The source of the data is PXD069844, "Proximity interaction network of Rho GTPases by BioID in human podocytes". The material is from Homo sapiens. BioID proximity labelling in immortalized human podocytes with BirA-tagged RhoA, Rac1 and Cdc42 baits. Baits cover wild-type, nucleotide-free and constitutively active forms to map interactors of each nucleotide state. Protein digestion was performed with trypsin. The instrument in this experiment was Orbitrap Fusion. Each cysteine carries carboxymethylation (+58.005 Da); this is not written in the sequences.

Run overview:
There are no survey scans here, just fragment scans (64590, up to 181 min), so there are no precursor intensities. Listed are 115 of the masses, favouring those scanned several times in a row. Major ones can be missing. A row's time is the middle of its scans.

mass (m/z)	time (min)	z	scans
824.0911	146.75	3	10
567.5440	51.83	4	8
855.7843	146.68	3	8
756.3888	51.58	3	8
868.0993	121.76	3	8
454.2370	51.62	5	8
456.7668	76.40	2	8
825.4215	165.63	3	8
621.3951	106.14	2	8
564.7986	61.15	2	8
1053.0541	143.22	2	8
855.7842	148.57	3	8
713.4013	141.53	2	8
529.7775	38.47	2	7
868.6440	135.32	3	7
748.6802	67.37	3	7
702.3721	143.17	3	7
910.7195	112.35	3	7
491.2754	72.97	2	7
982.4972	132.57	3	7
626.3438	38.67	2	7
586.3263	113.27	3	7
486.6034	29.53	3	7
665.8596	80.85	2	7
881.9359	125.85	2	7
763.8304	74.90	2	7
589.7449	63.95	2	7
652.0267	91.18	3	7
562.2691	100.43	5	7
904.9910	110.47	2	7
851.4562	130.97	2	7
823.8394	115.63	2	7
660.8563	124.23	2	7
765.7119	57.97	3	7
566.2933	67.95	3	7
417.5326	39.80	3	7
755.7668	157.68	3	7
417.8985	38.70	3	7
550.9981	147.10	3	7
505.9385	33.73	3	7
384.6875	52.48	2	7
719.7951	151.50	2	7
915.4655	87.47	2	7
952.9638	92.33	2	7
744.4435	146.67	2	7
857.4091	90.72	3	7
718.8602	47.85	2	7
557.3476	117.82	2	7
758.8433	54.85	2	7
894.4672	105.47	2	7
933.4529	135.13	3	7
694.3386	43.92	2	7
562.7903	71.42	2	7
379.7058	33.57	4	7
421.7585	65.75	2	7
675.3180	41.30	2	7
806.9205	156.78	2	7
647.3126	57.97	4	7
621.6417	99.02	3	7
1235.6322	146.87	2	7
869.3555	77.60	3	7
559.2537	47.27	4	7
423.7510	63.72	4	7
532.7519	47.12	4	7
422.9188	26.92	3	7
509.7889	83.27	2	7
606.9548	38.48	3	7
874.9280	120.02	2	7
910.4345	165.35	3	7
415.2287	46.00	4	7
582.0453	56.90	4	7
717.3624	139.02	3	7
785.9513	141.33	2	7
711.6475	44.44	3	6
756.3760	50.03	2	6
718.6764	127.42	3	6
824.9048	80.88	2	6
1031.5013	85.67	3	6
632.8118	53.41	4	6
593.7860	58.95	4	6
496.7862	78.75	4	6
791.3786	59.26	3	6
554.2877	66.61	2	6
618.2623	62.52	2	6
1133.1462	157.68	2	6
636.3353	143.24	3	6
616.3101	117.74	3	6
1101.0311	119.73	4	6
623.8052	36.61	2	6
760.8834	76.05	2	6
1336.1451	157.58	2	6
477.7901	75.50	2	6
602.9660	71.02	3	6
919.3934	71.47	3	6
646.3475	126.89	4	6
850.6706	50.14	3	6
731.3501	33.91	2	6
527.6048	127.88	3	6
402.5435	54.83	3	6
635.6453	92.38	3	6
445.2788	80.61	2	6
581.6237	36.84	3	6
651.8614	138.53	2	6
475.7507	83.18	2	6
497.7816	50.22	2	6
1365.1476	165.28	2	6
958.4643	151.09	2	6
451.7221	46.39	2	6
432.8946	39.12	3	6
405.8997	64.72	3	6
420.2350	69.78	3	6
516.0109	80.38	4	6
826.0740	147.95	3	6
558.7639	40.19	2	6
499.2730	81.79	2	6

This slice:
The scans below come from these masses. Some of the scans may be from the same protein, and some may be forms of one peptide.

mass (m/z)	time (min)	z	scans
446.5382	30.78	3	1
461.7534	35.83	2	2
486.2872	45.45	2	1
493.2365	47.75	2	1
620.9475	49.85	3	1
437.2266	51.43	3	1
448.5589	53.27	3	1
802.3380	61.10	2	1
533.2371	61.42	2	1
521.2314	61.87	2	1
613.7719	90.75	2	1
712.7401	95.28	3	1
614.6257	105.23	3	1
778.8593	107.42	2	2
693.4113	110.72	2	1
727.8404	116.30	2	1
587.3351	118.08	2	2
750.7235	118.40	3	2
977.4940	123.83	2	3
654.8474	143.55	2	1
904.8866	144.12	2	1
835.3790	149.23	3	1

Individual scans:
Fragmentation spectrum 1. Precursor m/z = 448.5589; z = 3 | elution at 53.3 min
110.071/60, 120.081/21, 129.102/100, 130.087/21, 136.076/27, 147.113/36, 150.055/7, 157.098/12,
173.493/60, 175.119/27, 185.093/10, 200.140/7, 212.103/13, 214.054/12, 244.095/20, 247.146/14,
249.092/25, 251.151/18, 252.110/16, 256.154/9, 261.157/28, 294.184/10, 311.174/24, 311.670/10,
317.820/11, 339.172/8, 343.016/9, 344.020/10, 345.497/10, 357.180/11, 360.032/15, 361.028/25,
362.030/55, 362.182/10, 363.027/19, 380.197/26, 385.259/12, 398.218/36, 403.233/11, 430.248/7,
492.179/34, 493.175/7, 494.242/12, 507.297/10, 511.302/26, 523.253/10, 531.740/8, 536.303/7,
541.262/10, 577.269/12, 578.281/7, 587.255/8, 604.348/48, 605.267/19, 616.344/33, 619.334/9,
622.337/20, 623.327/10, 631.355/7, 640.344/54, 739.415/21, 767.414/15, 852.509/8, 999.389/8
Assigned peaks:
129.102 y1-H2O
110.071 immonium H
640.344 y5
147.113 y1
398.218 y3
492.179 b4
261.157 y2
511.302 y4
380.197 ELH internal
249.092 b2
130.087 y1-NH3
739.415 y6
622.337 y5-H2O
605.267 b5
577.269 a5
494.242 ELHN internal
357.180 ENL internal
185.093 b2-CH4SO
541.262 b5-CH4SO
362.182 ELH-H2O internal
311.670 y5-H2O^2
256.154 y4^2
587.255 b5-H2O
Putative IDs:
#1 TM(ox)ENLVELHNK, 99%
Protein: Tubby-related protein 3 (TULP3, O75386)

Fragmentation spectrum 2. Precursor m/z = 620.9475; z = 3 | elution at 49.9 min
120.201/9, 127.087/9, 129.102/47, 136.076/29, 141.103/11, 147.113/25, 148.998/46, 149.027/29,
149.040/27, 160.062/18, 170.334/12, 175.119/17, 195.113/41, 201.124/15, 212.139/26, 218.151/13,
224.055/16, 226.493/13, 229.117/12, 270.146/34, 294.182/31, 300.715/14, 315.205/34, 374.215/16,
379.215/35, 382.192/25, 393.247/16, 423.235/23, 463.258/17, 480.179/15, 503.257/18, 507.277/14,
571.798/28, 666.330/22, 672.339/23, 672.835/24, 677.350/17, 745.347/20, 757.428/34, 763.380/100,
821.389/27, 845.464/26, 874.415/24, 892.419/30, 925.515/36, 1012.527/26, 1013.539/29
Assigned peaks:
763.380 y6
892.419 y7
136.076 immonium Y
821.389 b9
382.192 y6^2
874.415 y7-H2O
666.330 y5
503.257 y4
175.119 y1
374.215 y3
Putative IDs:
#1 AGKGESAGYM(ox)EPYEAQR via the M+1 peak, 90%
Protein: SH2 domain-containing adapter protein B (SHB, Q15464)

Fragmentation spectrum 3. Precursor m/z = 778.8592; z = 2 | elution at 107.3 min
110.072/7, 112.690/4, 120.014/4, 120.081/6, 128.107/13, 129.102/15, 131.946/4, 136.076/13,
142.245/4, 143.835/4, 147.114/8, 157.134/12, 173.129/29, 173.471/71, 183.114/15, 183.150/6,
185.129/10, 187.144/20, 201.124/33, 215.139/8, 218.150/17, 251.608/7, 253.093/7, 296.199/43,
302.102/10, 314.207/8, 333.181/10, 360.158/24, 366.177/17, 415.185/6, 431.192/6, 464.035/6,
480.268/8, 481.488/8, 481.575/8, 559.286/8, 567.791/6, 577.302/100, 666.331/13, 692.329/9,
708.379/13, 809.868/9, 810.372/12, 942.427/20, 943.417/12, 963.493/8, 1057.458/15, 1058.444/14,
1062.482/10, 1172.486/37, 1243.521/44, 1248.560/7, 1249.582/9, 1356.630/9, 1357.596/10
Assigned peaks:
577.302 y5
1243.521 y11
296.199 b3-H2O
1172.486 y10
201.124 b2
173.129 a2
360.158 DPF internal
187.144 TI-CO internal
942.427 y8
218.150 y2
1057.458 y9
129.102 y1-H2O
183.114 b2-H2O
136.076 immonium Y
157.134 IA-CO internal
302.102 ADD internal
333.181 y3
185.129 IA internal
692.329 y6
1356.630 y12
215.139 TI internal
314.207 b3
147.114 y1
559.286 y5-H2O
415.185 IADD internal
431.192 PFDA internal
120.081 immonium F
Putative IDs:
#1 VTIADDYSDPFDAK, 99%
Protein: SH2 domain-containing adapter protein B (SHB, Q15464)

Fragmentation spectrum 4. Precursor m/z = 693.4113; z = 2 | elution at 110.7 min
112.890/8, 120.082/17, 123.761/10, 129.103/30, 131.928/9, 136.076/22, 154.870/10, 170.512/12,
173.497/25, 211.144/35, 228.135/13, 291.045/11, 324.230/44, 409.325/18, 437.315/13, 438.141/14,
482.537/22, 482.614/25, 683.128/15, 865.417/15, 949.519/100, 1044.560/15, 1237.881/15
Assigned peaks:
949.519 y9
324.230 b3
211.144 b2
437.315 b4
Putative IDs:
#1 LPLLPPESPGPLR, 90%
Protein: Protein scribble homolog (SCRIB, Q14160)

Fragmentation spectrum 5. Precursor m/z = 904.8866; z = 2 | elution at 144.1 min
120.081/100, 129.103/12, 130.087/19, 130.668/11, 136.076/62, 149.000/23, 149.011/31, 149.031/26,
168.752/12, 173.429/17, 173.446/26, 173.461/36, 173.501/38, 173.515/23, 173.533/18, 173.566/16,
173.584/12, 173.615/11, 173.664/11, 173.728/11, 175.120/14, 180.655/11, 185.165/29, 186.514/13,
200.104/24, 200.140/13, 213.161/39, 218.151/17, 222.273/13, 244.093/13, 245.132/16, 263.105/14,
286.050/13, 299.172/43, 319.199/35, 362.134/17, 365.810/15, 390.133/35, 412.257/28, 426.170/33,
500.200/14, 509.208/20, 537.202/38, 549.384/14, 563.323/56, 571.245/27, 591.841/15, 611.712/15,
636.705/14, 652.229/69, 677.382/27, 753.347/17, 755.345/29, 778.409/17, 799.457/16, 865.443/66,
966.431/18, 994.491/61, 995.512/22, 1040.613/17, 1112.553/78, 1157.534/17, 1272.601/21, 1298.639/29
Assigned peaks:
120.081 immonium F
652.229 b5
865.443 y8
136.076 immonium Y
994.491 y9
563.323 y5
537.202 b4
390.133 b3
319.199 y3
426.170 DYF internal
509.208 a4
130.087 y1-NH3
362.134 a3
218.151 y2
778.409 y7
200.140 y2-H2O
129.103 y1-H2O
Putative IDs:
#1 (pyro)-QDYFDYESTNPFTAK, 99%
Protein: Rab11 family-interacting protein 2 (RAB11FIP2, Q7L804)

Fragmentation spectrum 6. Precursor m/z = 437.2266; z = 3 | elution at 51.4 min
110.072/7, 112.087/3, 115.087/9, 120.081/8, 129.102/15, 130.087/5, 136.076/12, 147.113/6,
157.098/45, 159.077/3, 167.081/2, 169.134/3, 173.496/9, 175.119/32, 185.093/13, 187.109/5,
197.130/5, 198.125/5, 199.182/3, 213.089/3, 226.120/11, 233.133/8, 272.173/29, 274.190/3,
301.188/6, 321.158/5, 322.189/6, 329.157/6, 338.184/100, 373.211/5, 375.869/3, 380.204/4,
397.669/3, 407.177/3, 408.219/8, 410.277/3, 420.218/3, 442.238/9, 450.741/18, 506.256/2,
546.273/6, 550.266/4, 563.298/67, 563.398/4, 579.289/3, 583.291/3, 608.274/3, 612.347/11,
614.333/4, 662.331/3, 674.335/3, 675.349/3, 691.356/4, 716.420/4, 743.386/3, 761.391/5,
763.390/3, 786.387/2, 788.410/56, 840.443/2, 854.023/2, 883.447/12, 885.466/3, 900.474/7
Assigned peaks:
338.184 y2
563.298 y9^2
157.098 a2
175.119 y1
450.741 y7^2
185.093 b2
136.076 immonium Y
883.447 y7-NH3
226.120 PQ internal
408.219 y10^3
900.474 y7
198.125 PQ-CO internal
321.158 y2-NH3
550.266 y4
375.869 y9^3
213.089 PD internal
743.386 b7-NH3
112.087 immonium R-NH3
167.081 b2-H2O
506.256 y8-NH3^2
786.387 y6-NH3
840.443 b8-NH3
Putative IDs:
#1 SPPQPPRPDYR, 99%
Protein: SH2 domain-containing adapter protein B (SHB, Q15464)

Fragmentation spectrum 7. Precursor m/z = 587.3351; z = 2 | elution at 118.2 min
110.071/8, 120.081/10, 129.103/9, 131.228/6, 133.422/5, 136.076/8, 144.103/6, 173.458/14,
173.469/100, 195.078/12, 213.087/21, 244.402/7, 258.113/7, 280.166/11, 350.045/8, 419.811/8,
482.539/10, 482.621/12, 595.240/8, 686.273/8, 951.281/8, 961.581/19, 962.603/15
Assigned peaks:
213.087 b2
961.581 y8
195.078 b2-H2O
120.081 immonium F
Putative IDs:
#1 DPAKLFLVDR, 60%
Protein: Mast/stem cell growth factor receptor Kit (KIT, P10721), if the peptide is right

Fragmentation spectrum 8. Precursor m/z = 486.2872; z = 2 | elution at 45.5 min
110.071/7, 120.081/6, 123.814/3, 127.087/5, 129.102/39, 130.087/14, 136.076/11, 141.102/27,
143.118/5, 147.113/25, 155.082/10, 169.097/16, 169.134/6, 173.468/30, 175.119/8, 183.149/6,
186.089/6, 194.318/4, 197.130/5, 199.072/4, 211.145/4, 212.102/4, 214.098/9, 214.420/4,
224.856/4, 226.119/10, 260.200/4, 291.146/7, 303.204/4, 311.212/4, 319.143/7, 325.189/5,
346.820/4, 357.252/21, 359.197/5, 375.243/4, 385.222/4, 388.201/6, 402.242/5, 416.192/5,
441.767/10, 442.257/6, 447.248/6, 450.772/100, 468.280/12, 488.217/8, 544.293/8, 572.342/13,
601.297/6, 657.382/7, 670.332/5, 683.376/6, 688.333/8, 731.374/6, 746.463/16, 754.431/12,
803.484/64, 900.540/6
Assigned peaks:
450.772 y9^2
803.484 y8
129.102 y1-H2O
141.102 a2
147.113 y1
357.252 y3
169.097 b2
746.463 y7
130.087 y1-NH3
226.119 b3
155.082 PG internal
544.293 PGGGFK internal
319.143 GGGF internal
120.081 immonium F
183.149 PI-CO internal
900.540 y9
442.257 y9-NH3^2
416.192 PGGGF internal
127.087 PG-CO internal
402.242 y8^2
212.102 PGG internal
211.145 PI internal
260.200 y2
Putative IDs:
#1 APGGGFKPIK, 99%
Protein: SH2 domain-containing adapter protein B (SHB, Q15464)
Another precursor seems to contribute: SREDLSAQPVQTK, charge 3, m/z 486.92; its peaks: b4 488.217, y5 572.342, b5 601.297, b6 688.333

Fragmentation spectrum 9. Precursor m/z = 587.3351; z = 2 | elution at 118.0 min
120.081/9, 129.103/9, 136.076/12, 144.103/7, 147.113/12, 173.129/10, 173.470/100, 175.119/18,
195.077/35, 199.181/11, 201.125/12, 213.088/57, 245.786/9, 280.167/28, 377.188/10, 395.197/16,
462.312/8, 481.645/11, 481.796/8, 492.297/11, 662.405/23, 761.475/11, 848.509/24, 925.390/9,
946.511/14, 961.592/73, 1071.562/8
Assigned peaks:
961.592 y8
213.088 b2
195.077 b2-H2O
175.119 y1
395.197 b4-NH3
120.081 immonium F
Putative IDs:
#1 DPAKLFLVDR, 60%
Protein: Mast/stem cell growth factor receptor Kit (KIT, P10721), if the peptide is right

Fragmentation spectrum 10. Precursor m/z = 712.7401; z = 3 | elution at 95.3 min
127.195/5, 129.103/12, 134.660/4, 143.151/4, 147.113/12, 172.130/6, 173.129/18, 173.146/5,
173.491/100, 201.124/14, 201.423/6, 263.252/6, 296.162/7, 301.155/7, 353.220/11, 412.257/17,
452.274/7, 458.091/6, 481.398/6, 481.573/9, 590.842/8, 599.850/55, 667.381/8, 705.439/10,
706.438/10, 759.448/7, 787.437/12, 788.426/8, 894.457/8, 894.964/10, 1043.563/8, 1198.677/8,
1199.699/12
Assigned peaks:
599.850 y12^2
173.129 a2
412.257 y4
201.124 b2
129.103 y1-H2O
147.113 y1
353.220 y7^2
705.439 y7
1198.677 y12
590.842 y12-H2O^2
301.155 TQA internal
296.162 PPT internal
452.274 y9^2
Putative IDs:
#1 TVAPVVTQAAPPTPTPPVPPAK, 90%
Protein: Ras-associated and pleckstrin homology domains-containing protein 1 (RAPH1, Q70E73)

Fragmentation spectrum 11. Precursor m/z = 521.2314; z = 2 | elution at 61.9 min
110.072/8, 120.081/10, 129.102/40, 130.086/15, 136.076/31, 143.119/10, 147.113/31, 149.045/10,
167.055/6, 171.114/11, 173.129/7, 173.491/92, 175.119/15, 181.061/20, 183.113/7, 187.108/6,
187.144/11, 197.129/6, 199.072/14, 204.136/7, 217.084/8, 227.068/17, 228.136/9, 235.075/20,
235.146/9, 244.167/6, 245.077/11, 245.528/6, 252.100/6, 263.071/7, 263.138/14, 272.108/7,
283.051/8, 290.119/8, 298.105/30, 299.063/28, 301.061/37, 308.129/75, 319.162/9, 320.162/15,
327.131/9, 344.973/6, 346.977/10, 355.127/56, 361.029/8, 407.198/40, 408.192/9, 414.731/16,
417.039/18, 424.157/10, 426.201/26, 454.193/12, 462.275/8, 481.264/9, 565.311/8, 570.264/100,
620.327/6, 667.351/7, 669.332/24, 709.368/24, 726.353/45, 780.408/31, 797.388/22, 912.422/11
Assigned peaks:
570.264 y4
308.129 y2
355.127 b4-H2O
726.353 y6
129.102 y1-H2O
407.198 y3
147.113 y1
136.076 immonium Y
298.105 b3-H2O
669.332 y5
797.388 y7
227.068 b2-H2O
130.086 y1-NH3
320.162 GVY internal
263.138 VY internal
454.193 b5-H2O
245.077 b2
912.422 y8
424.157 YVC internal
235.146 VY-CO internal
228.136 AGV internal
217.084 a2
290.119 y2-H2O
Putative IDs:
#1 EDAGVYVCK, 99%
Protein: Fibroblast growth factor receptor-like 1 (FGFRL1, Q8N441)

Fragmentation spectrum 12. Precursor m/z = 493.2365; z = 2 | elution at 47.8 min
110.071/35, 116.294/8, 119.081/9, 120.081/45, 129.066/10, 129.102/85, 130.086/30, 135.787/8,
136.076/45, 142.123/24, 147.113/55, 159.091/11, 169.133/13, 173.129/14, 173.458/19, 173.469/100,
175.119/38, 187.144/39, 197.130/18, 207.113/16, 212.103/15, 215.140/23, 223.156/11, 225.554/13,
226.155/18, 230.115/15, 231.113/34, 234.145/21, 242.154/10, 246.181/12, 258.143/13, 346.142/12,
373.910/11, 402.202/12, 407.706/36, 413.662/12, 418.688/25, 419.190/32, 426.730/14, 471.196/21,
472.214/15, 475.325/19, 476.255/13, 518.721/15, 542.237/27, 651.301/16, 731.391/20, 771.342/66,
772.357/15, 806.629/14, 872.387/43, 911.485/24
Assigned peaks:
129.102 y1-H2O
771.342 y6
147.113 y1
136.076 immonium Y
872.387 y7
187.144 a2
130.086 y1-NH3
542.237 y4
215.140 b2
471.196 y3
197.130 b2-H2O
402.202 TTQA internal
Putative IDs:
#1 LTTQAYCK, 95%
Protein: ER membrane protein complex subunit 8 (EMC8, O43402)

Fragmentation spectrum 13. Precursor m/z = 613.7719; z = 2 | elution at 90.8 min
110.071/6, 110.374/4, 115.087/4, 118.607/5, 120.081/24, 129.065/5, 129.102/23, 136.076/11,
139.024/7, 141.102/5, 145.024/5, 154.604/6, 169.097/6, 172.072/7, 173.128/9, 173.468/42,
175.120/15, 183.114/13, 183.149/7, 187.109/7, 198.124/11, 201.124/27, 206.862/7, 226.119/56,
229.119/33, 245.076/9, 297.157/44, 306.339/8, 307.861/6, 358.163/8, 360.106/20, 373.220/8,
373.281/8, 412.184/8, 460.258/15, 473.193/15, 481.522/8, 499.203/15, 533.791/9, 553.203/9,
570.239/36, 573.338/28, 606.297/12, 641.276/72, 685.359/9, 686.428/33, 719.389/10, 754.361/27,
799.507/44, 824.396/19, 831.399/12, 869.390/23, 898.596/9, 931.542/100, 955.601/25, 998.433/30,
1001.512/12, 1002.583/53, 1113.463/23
Assigned peaks:
641.276 y5
570.239 y4
229.119 b2
998.433 y8
754.361 y6
201.124 a2
1113.463 y9
869.390 y7
360.106 DED internal
175.120 y1
473.193 b4
499.203 y3
136.076 immonium Y
358.163 b3
Putative IDs:
#1 LDEDLAAYCR, 99%
Protein: 2',3'-cyclic-nucleotide 3'-phosphodiesterase (CNP, P09543)
Another precursor seems to contribute: NGTGVLILSPTR, charge 2, m/z 614.36; its peaks: b2 172.072, y3 373.220, y4 460.258, y5 573.338, y6 686.428, y7 799.507, y9 955.601

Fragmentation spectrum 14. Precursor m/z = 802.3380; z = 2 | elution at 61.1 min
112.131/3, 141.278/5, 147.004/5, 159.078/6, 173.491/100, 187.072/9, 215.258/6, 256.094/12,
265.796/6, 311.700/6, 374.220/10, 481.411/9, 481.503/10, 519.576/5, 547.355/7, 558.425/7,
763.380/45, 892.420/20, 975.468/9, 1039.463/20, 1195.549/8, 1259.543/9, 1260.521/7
Assigned peaks:
763.380 y6
892.420 y7
1039.463 y8
256.094 b3-H2O
374.220 y3
187.072 b2
1259.543 y10
1195.549 y10-CH4SO
159.078 a2
Putative IDs:
#1 GESAGYM(ox)EPYEAQR, 90%
Protein: SH2 domain-containing adapter protein B (SHB, Q15464)

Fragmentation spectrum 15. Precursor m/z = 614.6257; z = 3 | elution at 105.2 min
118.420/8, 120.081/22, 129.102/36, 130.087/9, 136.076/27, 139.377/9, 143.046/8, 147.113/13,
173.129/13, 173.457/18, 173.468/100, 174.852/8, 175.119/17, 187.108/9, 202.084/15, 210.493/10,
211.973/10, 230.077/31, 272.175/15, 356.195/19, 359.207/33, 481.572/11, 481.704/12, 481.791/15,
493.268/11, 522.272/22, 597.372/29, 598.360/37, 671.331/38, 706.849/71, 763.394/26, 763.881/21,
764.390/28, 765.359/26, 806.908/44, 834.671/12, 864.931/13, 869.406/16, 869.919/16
Assigned peaks:
706.849 y13^2
806.908 y15^2
671.331 y12^2
359.207 y3
230.077 b2
136.076 immonium Y
763.394 y14^2
765.359 y6
522.272 y4
175.119 y1
202.084 a2
Putative IDs:
#1 NDSLAGVVIADNEYPSR with a sodium ion in place of a proton (+21.982 Da) (unlocalised), 90%
Protein: Synaptobrevin homolog YKT6 (YKT6, O15498)

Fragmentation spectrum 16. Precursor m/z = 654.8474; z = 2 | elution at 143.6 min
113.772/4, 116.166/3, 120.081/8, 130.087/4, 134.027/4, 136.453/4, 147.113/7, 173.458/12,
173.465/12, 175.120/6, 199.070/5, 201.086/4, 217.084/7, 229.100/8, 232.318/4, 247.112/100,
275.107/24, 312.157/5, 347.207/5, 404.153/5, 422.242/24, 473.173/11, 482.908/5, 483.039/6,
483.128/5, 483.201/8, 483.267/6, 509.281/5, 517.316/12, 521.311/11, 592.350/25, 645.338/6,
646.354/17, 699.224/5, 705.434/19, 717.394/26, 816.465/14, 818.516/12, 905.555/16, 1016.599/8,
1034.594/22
Assigned peaks:
247.112 a2
592.350 y5
422.242 y3
275.107 b2
1034.594 y9
705.434 y6
905.555 y8
818.516 y7
521.311 y4
473.173 b4-H2O
120.081 immonium F
217.084 ES internal
147.113 y1
404.153 b3
130.087 y1-NH3
134.027 a1
Putative IDs:
#1 CIESLIAVFQK, 99%
Protein: Protein S100-A11 (S100A11, P31949)

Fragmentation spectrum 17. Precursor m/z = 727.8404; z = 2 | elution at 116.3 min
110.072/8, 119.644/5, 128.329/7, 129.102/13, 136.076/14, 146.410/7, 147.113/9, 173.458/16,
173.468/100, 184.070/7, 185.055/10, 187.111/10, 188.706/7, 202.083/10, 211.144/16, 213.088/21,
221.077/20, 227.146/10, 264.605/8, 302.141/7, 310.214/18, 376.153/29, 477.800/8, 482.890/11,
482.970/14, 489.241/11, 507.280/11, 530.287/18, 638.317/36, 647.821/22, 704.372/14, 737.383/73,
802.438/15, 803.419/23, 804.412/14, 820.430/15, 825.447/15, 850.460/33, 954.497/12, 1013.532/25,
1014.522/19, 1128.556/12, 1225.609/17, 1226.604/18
Assigned peaks:
737.383 y6
638.317 y5
850.460 y7
376.153 PDY internal
1013.532 y8
1226.604 y10 isotope
1225.609 y10
136.076 immonium Y
1128.556 y9
489.241 PDYI internal
202.083 a2
Putative IDs:
#1 NDPDYIVMQFGR, 99%
Protein: Tubby-related protein 3 (TULP3, O75386) (or a close relative)

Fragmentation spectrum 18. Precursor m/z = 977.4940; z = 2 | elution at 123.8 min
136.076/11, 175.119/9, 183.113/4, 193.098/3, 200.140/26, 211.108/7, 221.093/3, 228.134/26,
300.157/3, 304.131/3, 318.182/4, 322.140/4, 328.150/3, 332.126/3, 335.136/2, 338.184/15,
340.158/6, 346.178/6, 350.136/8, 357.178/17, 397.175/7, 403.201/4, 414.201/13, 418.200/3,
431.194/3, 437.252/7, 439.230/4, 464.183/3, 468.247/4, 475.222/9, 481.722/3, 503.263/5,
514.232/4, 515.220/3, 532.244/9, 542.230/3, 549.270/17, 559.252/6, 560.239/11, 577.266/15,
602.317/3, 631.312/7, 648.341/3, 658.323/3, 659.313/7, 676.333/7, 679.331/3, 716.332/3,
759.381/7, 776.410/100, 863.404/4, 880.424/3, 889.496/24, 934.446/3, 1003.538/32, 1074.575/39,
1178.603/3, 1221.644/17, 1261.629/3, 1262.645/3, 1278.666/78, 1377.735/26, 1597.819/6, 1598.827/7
Assigned peaks:
776.410 y6
1278.666 y11
1074.575 y9
1003.538 y8
1377.735 y12
200.140 a2
228.134 b2
889.496 y7
1221.644 y10
357.178 b3
549.270 a5
577.266 b5
338.184 y2
414.201 b4
136.076 immonium Y
560.239 b5-NH3
175.119 y1
350.136 EGY internal
759.381 y6-NH3
397.175 b4-NH3
1598.827 y14 isotope
676.333 b6
659.313 b6-NH3
211.108 b2-NH3
437.252 y3
1597.819 y14
559.252 b5-H2O
863.404 b8-NH3
439.230 NLPN internal
648.341 a6
300.157 LEG internal
332.126 EGY-H2O internal
658.323 b6-H2O
716.332 b7-NH3
221.093 GY internal
1261.629 y11-NH3
193.098 GY-CO internal
880.424 b8
Putative IDs:
#1 NLEGYVGFANLPNQVYR, 99%
Protein: Septin-7 (SEPTIN7, Q16181)

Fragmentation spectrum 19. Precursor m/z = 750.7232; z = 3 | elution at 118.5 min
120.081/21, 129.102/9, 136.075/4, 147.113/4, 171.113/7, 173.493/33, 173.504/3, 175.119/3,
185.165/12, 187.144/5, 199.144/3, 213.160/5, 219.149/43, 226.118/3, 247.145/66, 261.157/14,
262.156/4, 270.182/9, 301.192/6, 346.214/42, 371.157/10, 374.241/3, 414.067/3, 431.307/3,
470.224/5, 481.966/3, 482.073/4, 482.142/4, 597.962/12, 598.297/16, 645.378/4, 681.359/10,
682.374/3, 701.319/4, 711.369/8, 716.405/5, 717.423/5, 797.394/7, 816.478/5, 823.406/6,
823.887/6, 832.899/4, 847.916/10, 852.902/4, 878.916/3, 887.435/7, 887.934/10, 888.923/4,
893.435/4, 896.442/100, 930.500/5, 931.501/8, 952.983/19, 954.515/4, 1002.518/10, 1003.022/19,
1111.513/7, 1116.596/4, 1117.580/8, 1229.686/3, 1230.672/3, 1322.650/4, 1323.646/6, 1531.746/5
Assigned peaks:
896.442 y16^2
247.145 b2
219.149 a2
346.214 b3
120.081 immonium F
1003.022 y18^2 isotope
952.983 y17^2
261.157 y2
185.165 VL-CO internal
681.359 y6
847.916 y15^2
887.934 y16-NH3^2
1002.518 y18^2
371.157 PTGD internal
129.102 y1-H2O
711.369 y12^2
887.435 y16-H2O^2
797.394 y14^2
1323.646 y11 isotope
470.224 PTGDV internal
213.160 VL internal
893.435 y8
1322.650 y11
136.075 immonium Y
147.113 y1
199.144 VV internal
374.241 y3
Putative IDs:
#1 FVVLPTGDVWSRPDGSYLNK, 99%
Protein: Fibroblast growth factor receptor-like 1 (FGFRL1, Q8N441)

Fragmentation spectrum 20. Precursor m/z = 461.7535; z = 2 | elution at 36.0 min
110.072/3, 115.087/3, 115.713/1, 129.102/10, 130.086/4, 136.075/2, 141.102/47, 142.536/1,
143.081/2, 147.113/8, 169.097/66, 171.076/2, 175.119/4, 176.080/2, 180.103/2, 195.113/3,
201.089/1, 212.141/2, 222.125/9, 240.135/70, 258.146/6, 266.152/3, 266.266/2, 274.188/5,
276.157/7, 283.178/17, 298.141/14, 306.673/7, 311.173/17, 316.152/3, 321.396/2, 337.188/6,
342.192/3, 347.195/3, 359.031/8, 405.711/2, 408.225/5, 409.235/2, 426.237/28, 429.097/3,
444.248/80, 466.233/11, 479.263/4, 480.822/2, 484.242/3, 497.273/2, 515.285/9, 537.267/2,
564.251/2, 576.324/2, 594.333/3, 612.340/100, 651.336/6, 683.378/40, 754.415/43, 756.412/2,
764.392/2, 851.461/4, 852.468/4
Assigned peaks:
612.340 y6
444.248 y4
240.135 b3
169.097 b2
141.102 a2
754.415 y8
683.378 y7
426.237 y9^2
311.173 b4
283.178 a4
298.141 PAE internal
466.233 PAPAE internal
129.102 y1-H2O
515.285 y5
222.125 b3-H2O
147.113 y1
276.157 y2
306.673 y6^2
337.188 PAAP internal
258.146 y5^2
408.225 b5
130.086 y1-NH3
479.263 b6
851.461 y9
115.087 AA-CO internal
347.195 y3
342.192 y7^2
266.152 PAP internal
594.333 y6-H2O
212.141 a3
497.273 y5-H2O
576.324 b7
143.081 AA internal
201.089 AE internal
Putative IDs:
#1 APAAPAPAEK, 99%
Protein: Histone H1.4 (H1-4, P10412)

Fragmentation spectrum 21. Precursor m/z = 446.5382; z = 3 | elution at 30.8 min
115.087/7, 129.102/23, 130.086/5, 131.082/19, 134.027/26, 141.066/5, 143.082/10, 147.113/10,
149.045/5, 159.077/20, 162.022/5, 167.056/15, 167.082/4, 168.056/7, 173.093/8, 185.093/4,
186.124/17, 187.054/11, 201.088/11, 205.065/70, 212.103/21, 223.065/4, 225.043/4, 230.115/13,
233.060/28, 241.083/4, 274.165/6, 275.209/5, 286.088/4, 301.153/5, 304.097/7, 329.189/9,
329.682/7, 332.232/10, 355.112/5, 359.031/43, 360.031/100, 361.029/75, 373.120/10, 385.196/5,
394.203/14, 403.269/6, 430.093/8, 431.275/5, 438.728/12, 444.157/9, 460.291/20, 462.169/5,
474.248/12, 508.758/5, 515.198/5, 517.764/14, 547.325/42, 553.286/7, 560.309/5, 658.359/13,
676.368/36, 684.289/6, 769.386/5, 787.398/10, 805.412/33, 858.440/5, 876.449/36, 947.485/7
Assigned peaks:
205.065 a2
547.325 y6
876.449 y9
676.368 y7
805.412 y8
233.060 b2
134.027 a1
129.102 y1-H2O
212.103 AAS-H2O internal
460.291 y5
159.077 AS internal
131.082 AS-CO internal
186.124 GK internal
394.203 y8-H2O^2
517.764 y11^2
658.359 y7-H2O
230.115 AAS internal
474.248 y10^2
438.728 y9^2
201.088 AE internal
373.120 b4-H2O
332.232 y3
787.398 y8-H2O
143.082 AA internal
147.113 y1
444.157 b5-H2O
173.093 AE-CO internal
115.087 AA-CO internal
947.485 y10
304.097 b3
329.682 y7-H2O^2
553.286 y12^2
403.269 y4
274.165 y6^2
858.440 y9-H2O
130.086 y1-NH3
275.209 y2
301.153 AASA internal
508.758 y11-H2O^2
462.169 b5
141.066 AS-H2O internal
515.198 b6-H2O
286.088 b3-H2O
Putative IDs:
#1 CAASAAEESGAGKK, 99%
Protein: SH2 domain-containing adapter protein B (SHB, Q15464)

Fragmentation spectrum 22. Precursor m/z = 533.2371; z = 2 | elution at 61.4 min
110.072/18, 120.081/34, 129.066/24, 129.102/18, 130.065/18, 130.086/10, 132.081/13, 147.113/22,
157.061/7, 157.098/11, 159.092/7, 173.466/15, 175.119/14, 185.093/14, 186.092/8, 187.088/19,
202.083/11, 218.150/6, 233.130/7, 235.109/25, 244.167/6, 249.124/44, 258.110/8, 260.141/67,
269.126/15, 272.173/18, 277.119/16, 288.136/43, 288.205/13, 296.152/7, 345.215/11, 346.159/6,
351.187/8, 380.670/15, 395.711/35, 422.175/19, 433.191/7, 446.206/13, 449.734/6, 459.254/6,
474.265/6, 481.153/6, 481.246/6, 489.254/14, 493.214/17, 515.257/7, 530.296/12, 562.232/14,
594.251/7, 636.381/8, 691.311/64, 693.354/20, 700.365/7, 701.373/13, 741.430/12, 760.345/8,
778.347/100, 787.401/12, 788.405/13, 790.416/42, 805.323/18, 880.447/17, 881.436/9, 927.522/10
Assigned peaks:
778.347 y8
260.141 a2
691.311 y7
288.136 b2
147.113 y1
422.175 y4
805.323 b7
129.102 y1-H2O
493.214 y5
380.670 y8-H2O^2
130.086 y1-NH3
760.345 y8-H2O
594.251 y6
159.092 immonium W
346.159 y7^2
Putative IDs:
#1 TWSPTACGGK, 99%
Protein: SH2 domain-containing adapter protein B (SHB, Q15464)

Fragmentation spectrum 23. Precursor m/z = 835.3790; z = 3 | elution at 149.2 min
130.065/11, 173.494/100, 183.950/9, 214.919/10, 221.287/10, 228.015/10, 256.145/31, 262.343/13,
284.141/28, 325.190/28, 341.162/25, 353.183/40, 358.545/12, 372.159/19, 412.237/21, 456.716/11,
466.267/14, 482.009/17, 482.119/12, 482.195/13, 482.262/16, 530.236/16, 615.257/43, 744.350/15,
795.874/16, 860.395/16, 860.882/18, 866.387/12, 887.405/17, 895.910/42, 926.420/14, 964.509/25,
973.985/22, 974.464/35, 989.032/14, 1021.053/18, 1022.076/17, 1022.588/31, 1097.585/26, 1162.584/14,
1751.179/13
Assigned peaks:
615.257 b5
895.910 y15^2
372.159 b3
887.405 y15-NH3^2
795.874 y13^2
860.395 y14^2
Putative IDs:
#1 (pyro)-QYPWGVAEVENGEHCDFTILR, 90%
Protein: Septin-7 (SEPTIN7, Q16181)

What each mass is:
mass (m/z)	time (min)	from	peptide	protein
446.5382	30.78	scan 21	CAASAAEESGAGKK	SHB
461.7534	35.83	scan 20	APAAPAPAEK	H1-4
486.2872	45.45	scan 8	APGGGFKPIK	SHB
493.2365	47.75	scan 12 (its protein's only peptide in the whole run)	LTTQAYCK	EMC8 (rests on one peptide)
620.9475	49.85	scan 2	AGKGESAGYM(ox)EPYEAQR via the M+1 peak	SHB
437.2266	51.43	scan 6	SPPQPPRPDYR	SHB
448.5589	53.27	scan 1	TM(ox)ENLVELHNK	TULP3
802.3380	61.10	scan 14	GESAGYM(ox)EPYEAQR	SHB
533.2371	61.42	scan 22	TWSPTACGGK	SHB
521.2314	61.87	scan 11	EDAGVYVCK	FGFRL1
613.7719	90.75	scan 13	LDEDLAAYCR	CNP
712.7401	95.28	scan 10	TVAPVVTQAAPPTPTPPVPPAK	RAPH1
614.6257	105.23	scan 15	NDSLAGVVIADNEYPSR, carrying a sodium ion in place of a proton (+21.982 Da) at an undetermined site	YKT6
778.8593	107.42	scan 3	VTIADDYSDPFDAK	SHB
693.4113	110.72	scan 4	LPLLPPESPGPLR	SCRIB
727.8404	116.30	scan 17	NDPDYIVMQFGR	TULP3 (or a close relative)
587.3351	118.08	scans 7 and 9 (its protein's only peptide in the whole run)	DPAKLFLVDR (uncertain)	KIT, if the peptide is right (rests on one peptide)
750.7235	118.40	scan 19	FVVLPTGDVWSRPDGSYLNK	FGFRL1
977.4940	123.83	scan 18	NLEGYVGFANLPNQVYR	SEPTIN7
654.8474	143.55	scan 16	CIESLIAVFQK	S100A11
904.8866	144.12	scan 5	(pyro)-QDYFDYESTNPFTAK	RAB11FIP2
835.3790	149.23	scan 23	(pyro)-QYPWGVAEVENGEHCDFTILR	SEPTIN7

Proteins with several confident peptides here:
- Scans 1 and 17: 2 peptides of Tubby-related protein 3 (TULP3, O75386). These scans cover residues 354-364 and 397-408 of its 442 residues. 1 of the peptides could also come from a close relative.
- Scans 2, 3, 6, 8, 14, 21 and 22: 7 peptides of SH2 domain-containing adapter protein B (SHB, Q15464). These scans cover residues 18-28, 209-218, 224-237, 240-253, 260-276 and 376-385 of its 509 residues.
- Scans 11 and 19: 2 peptides of Fibroblast growth factor receptor-like 1 (FGFRL1, Q8N441). These scans cover residues 92-100 and 303-322 of its 504 residues.
- Scans 18 and 23: 2 peptides of Septin-7 (SEPTIN7, Q16181). These scans cover residues 26-42 and 266-286 of its 437 residues.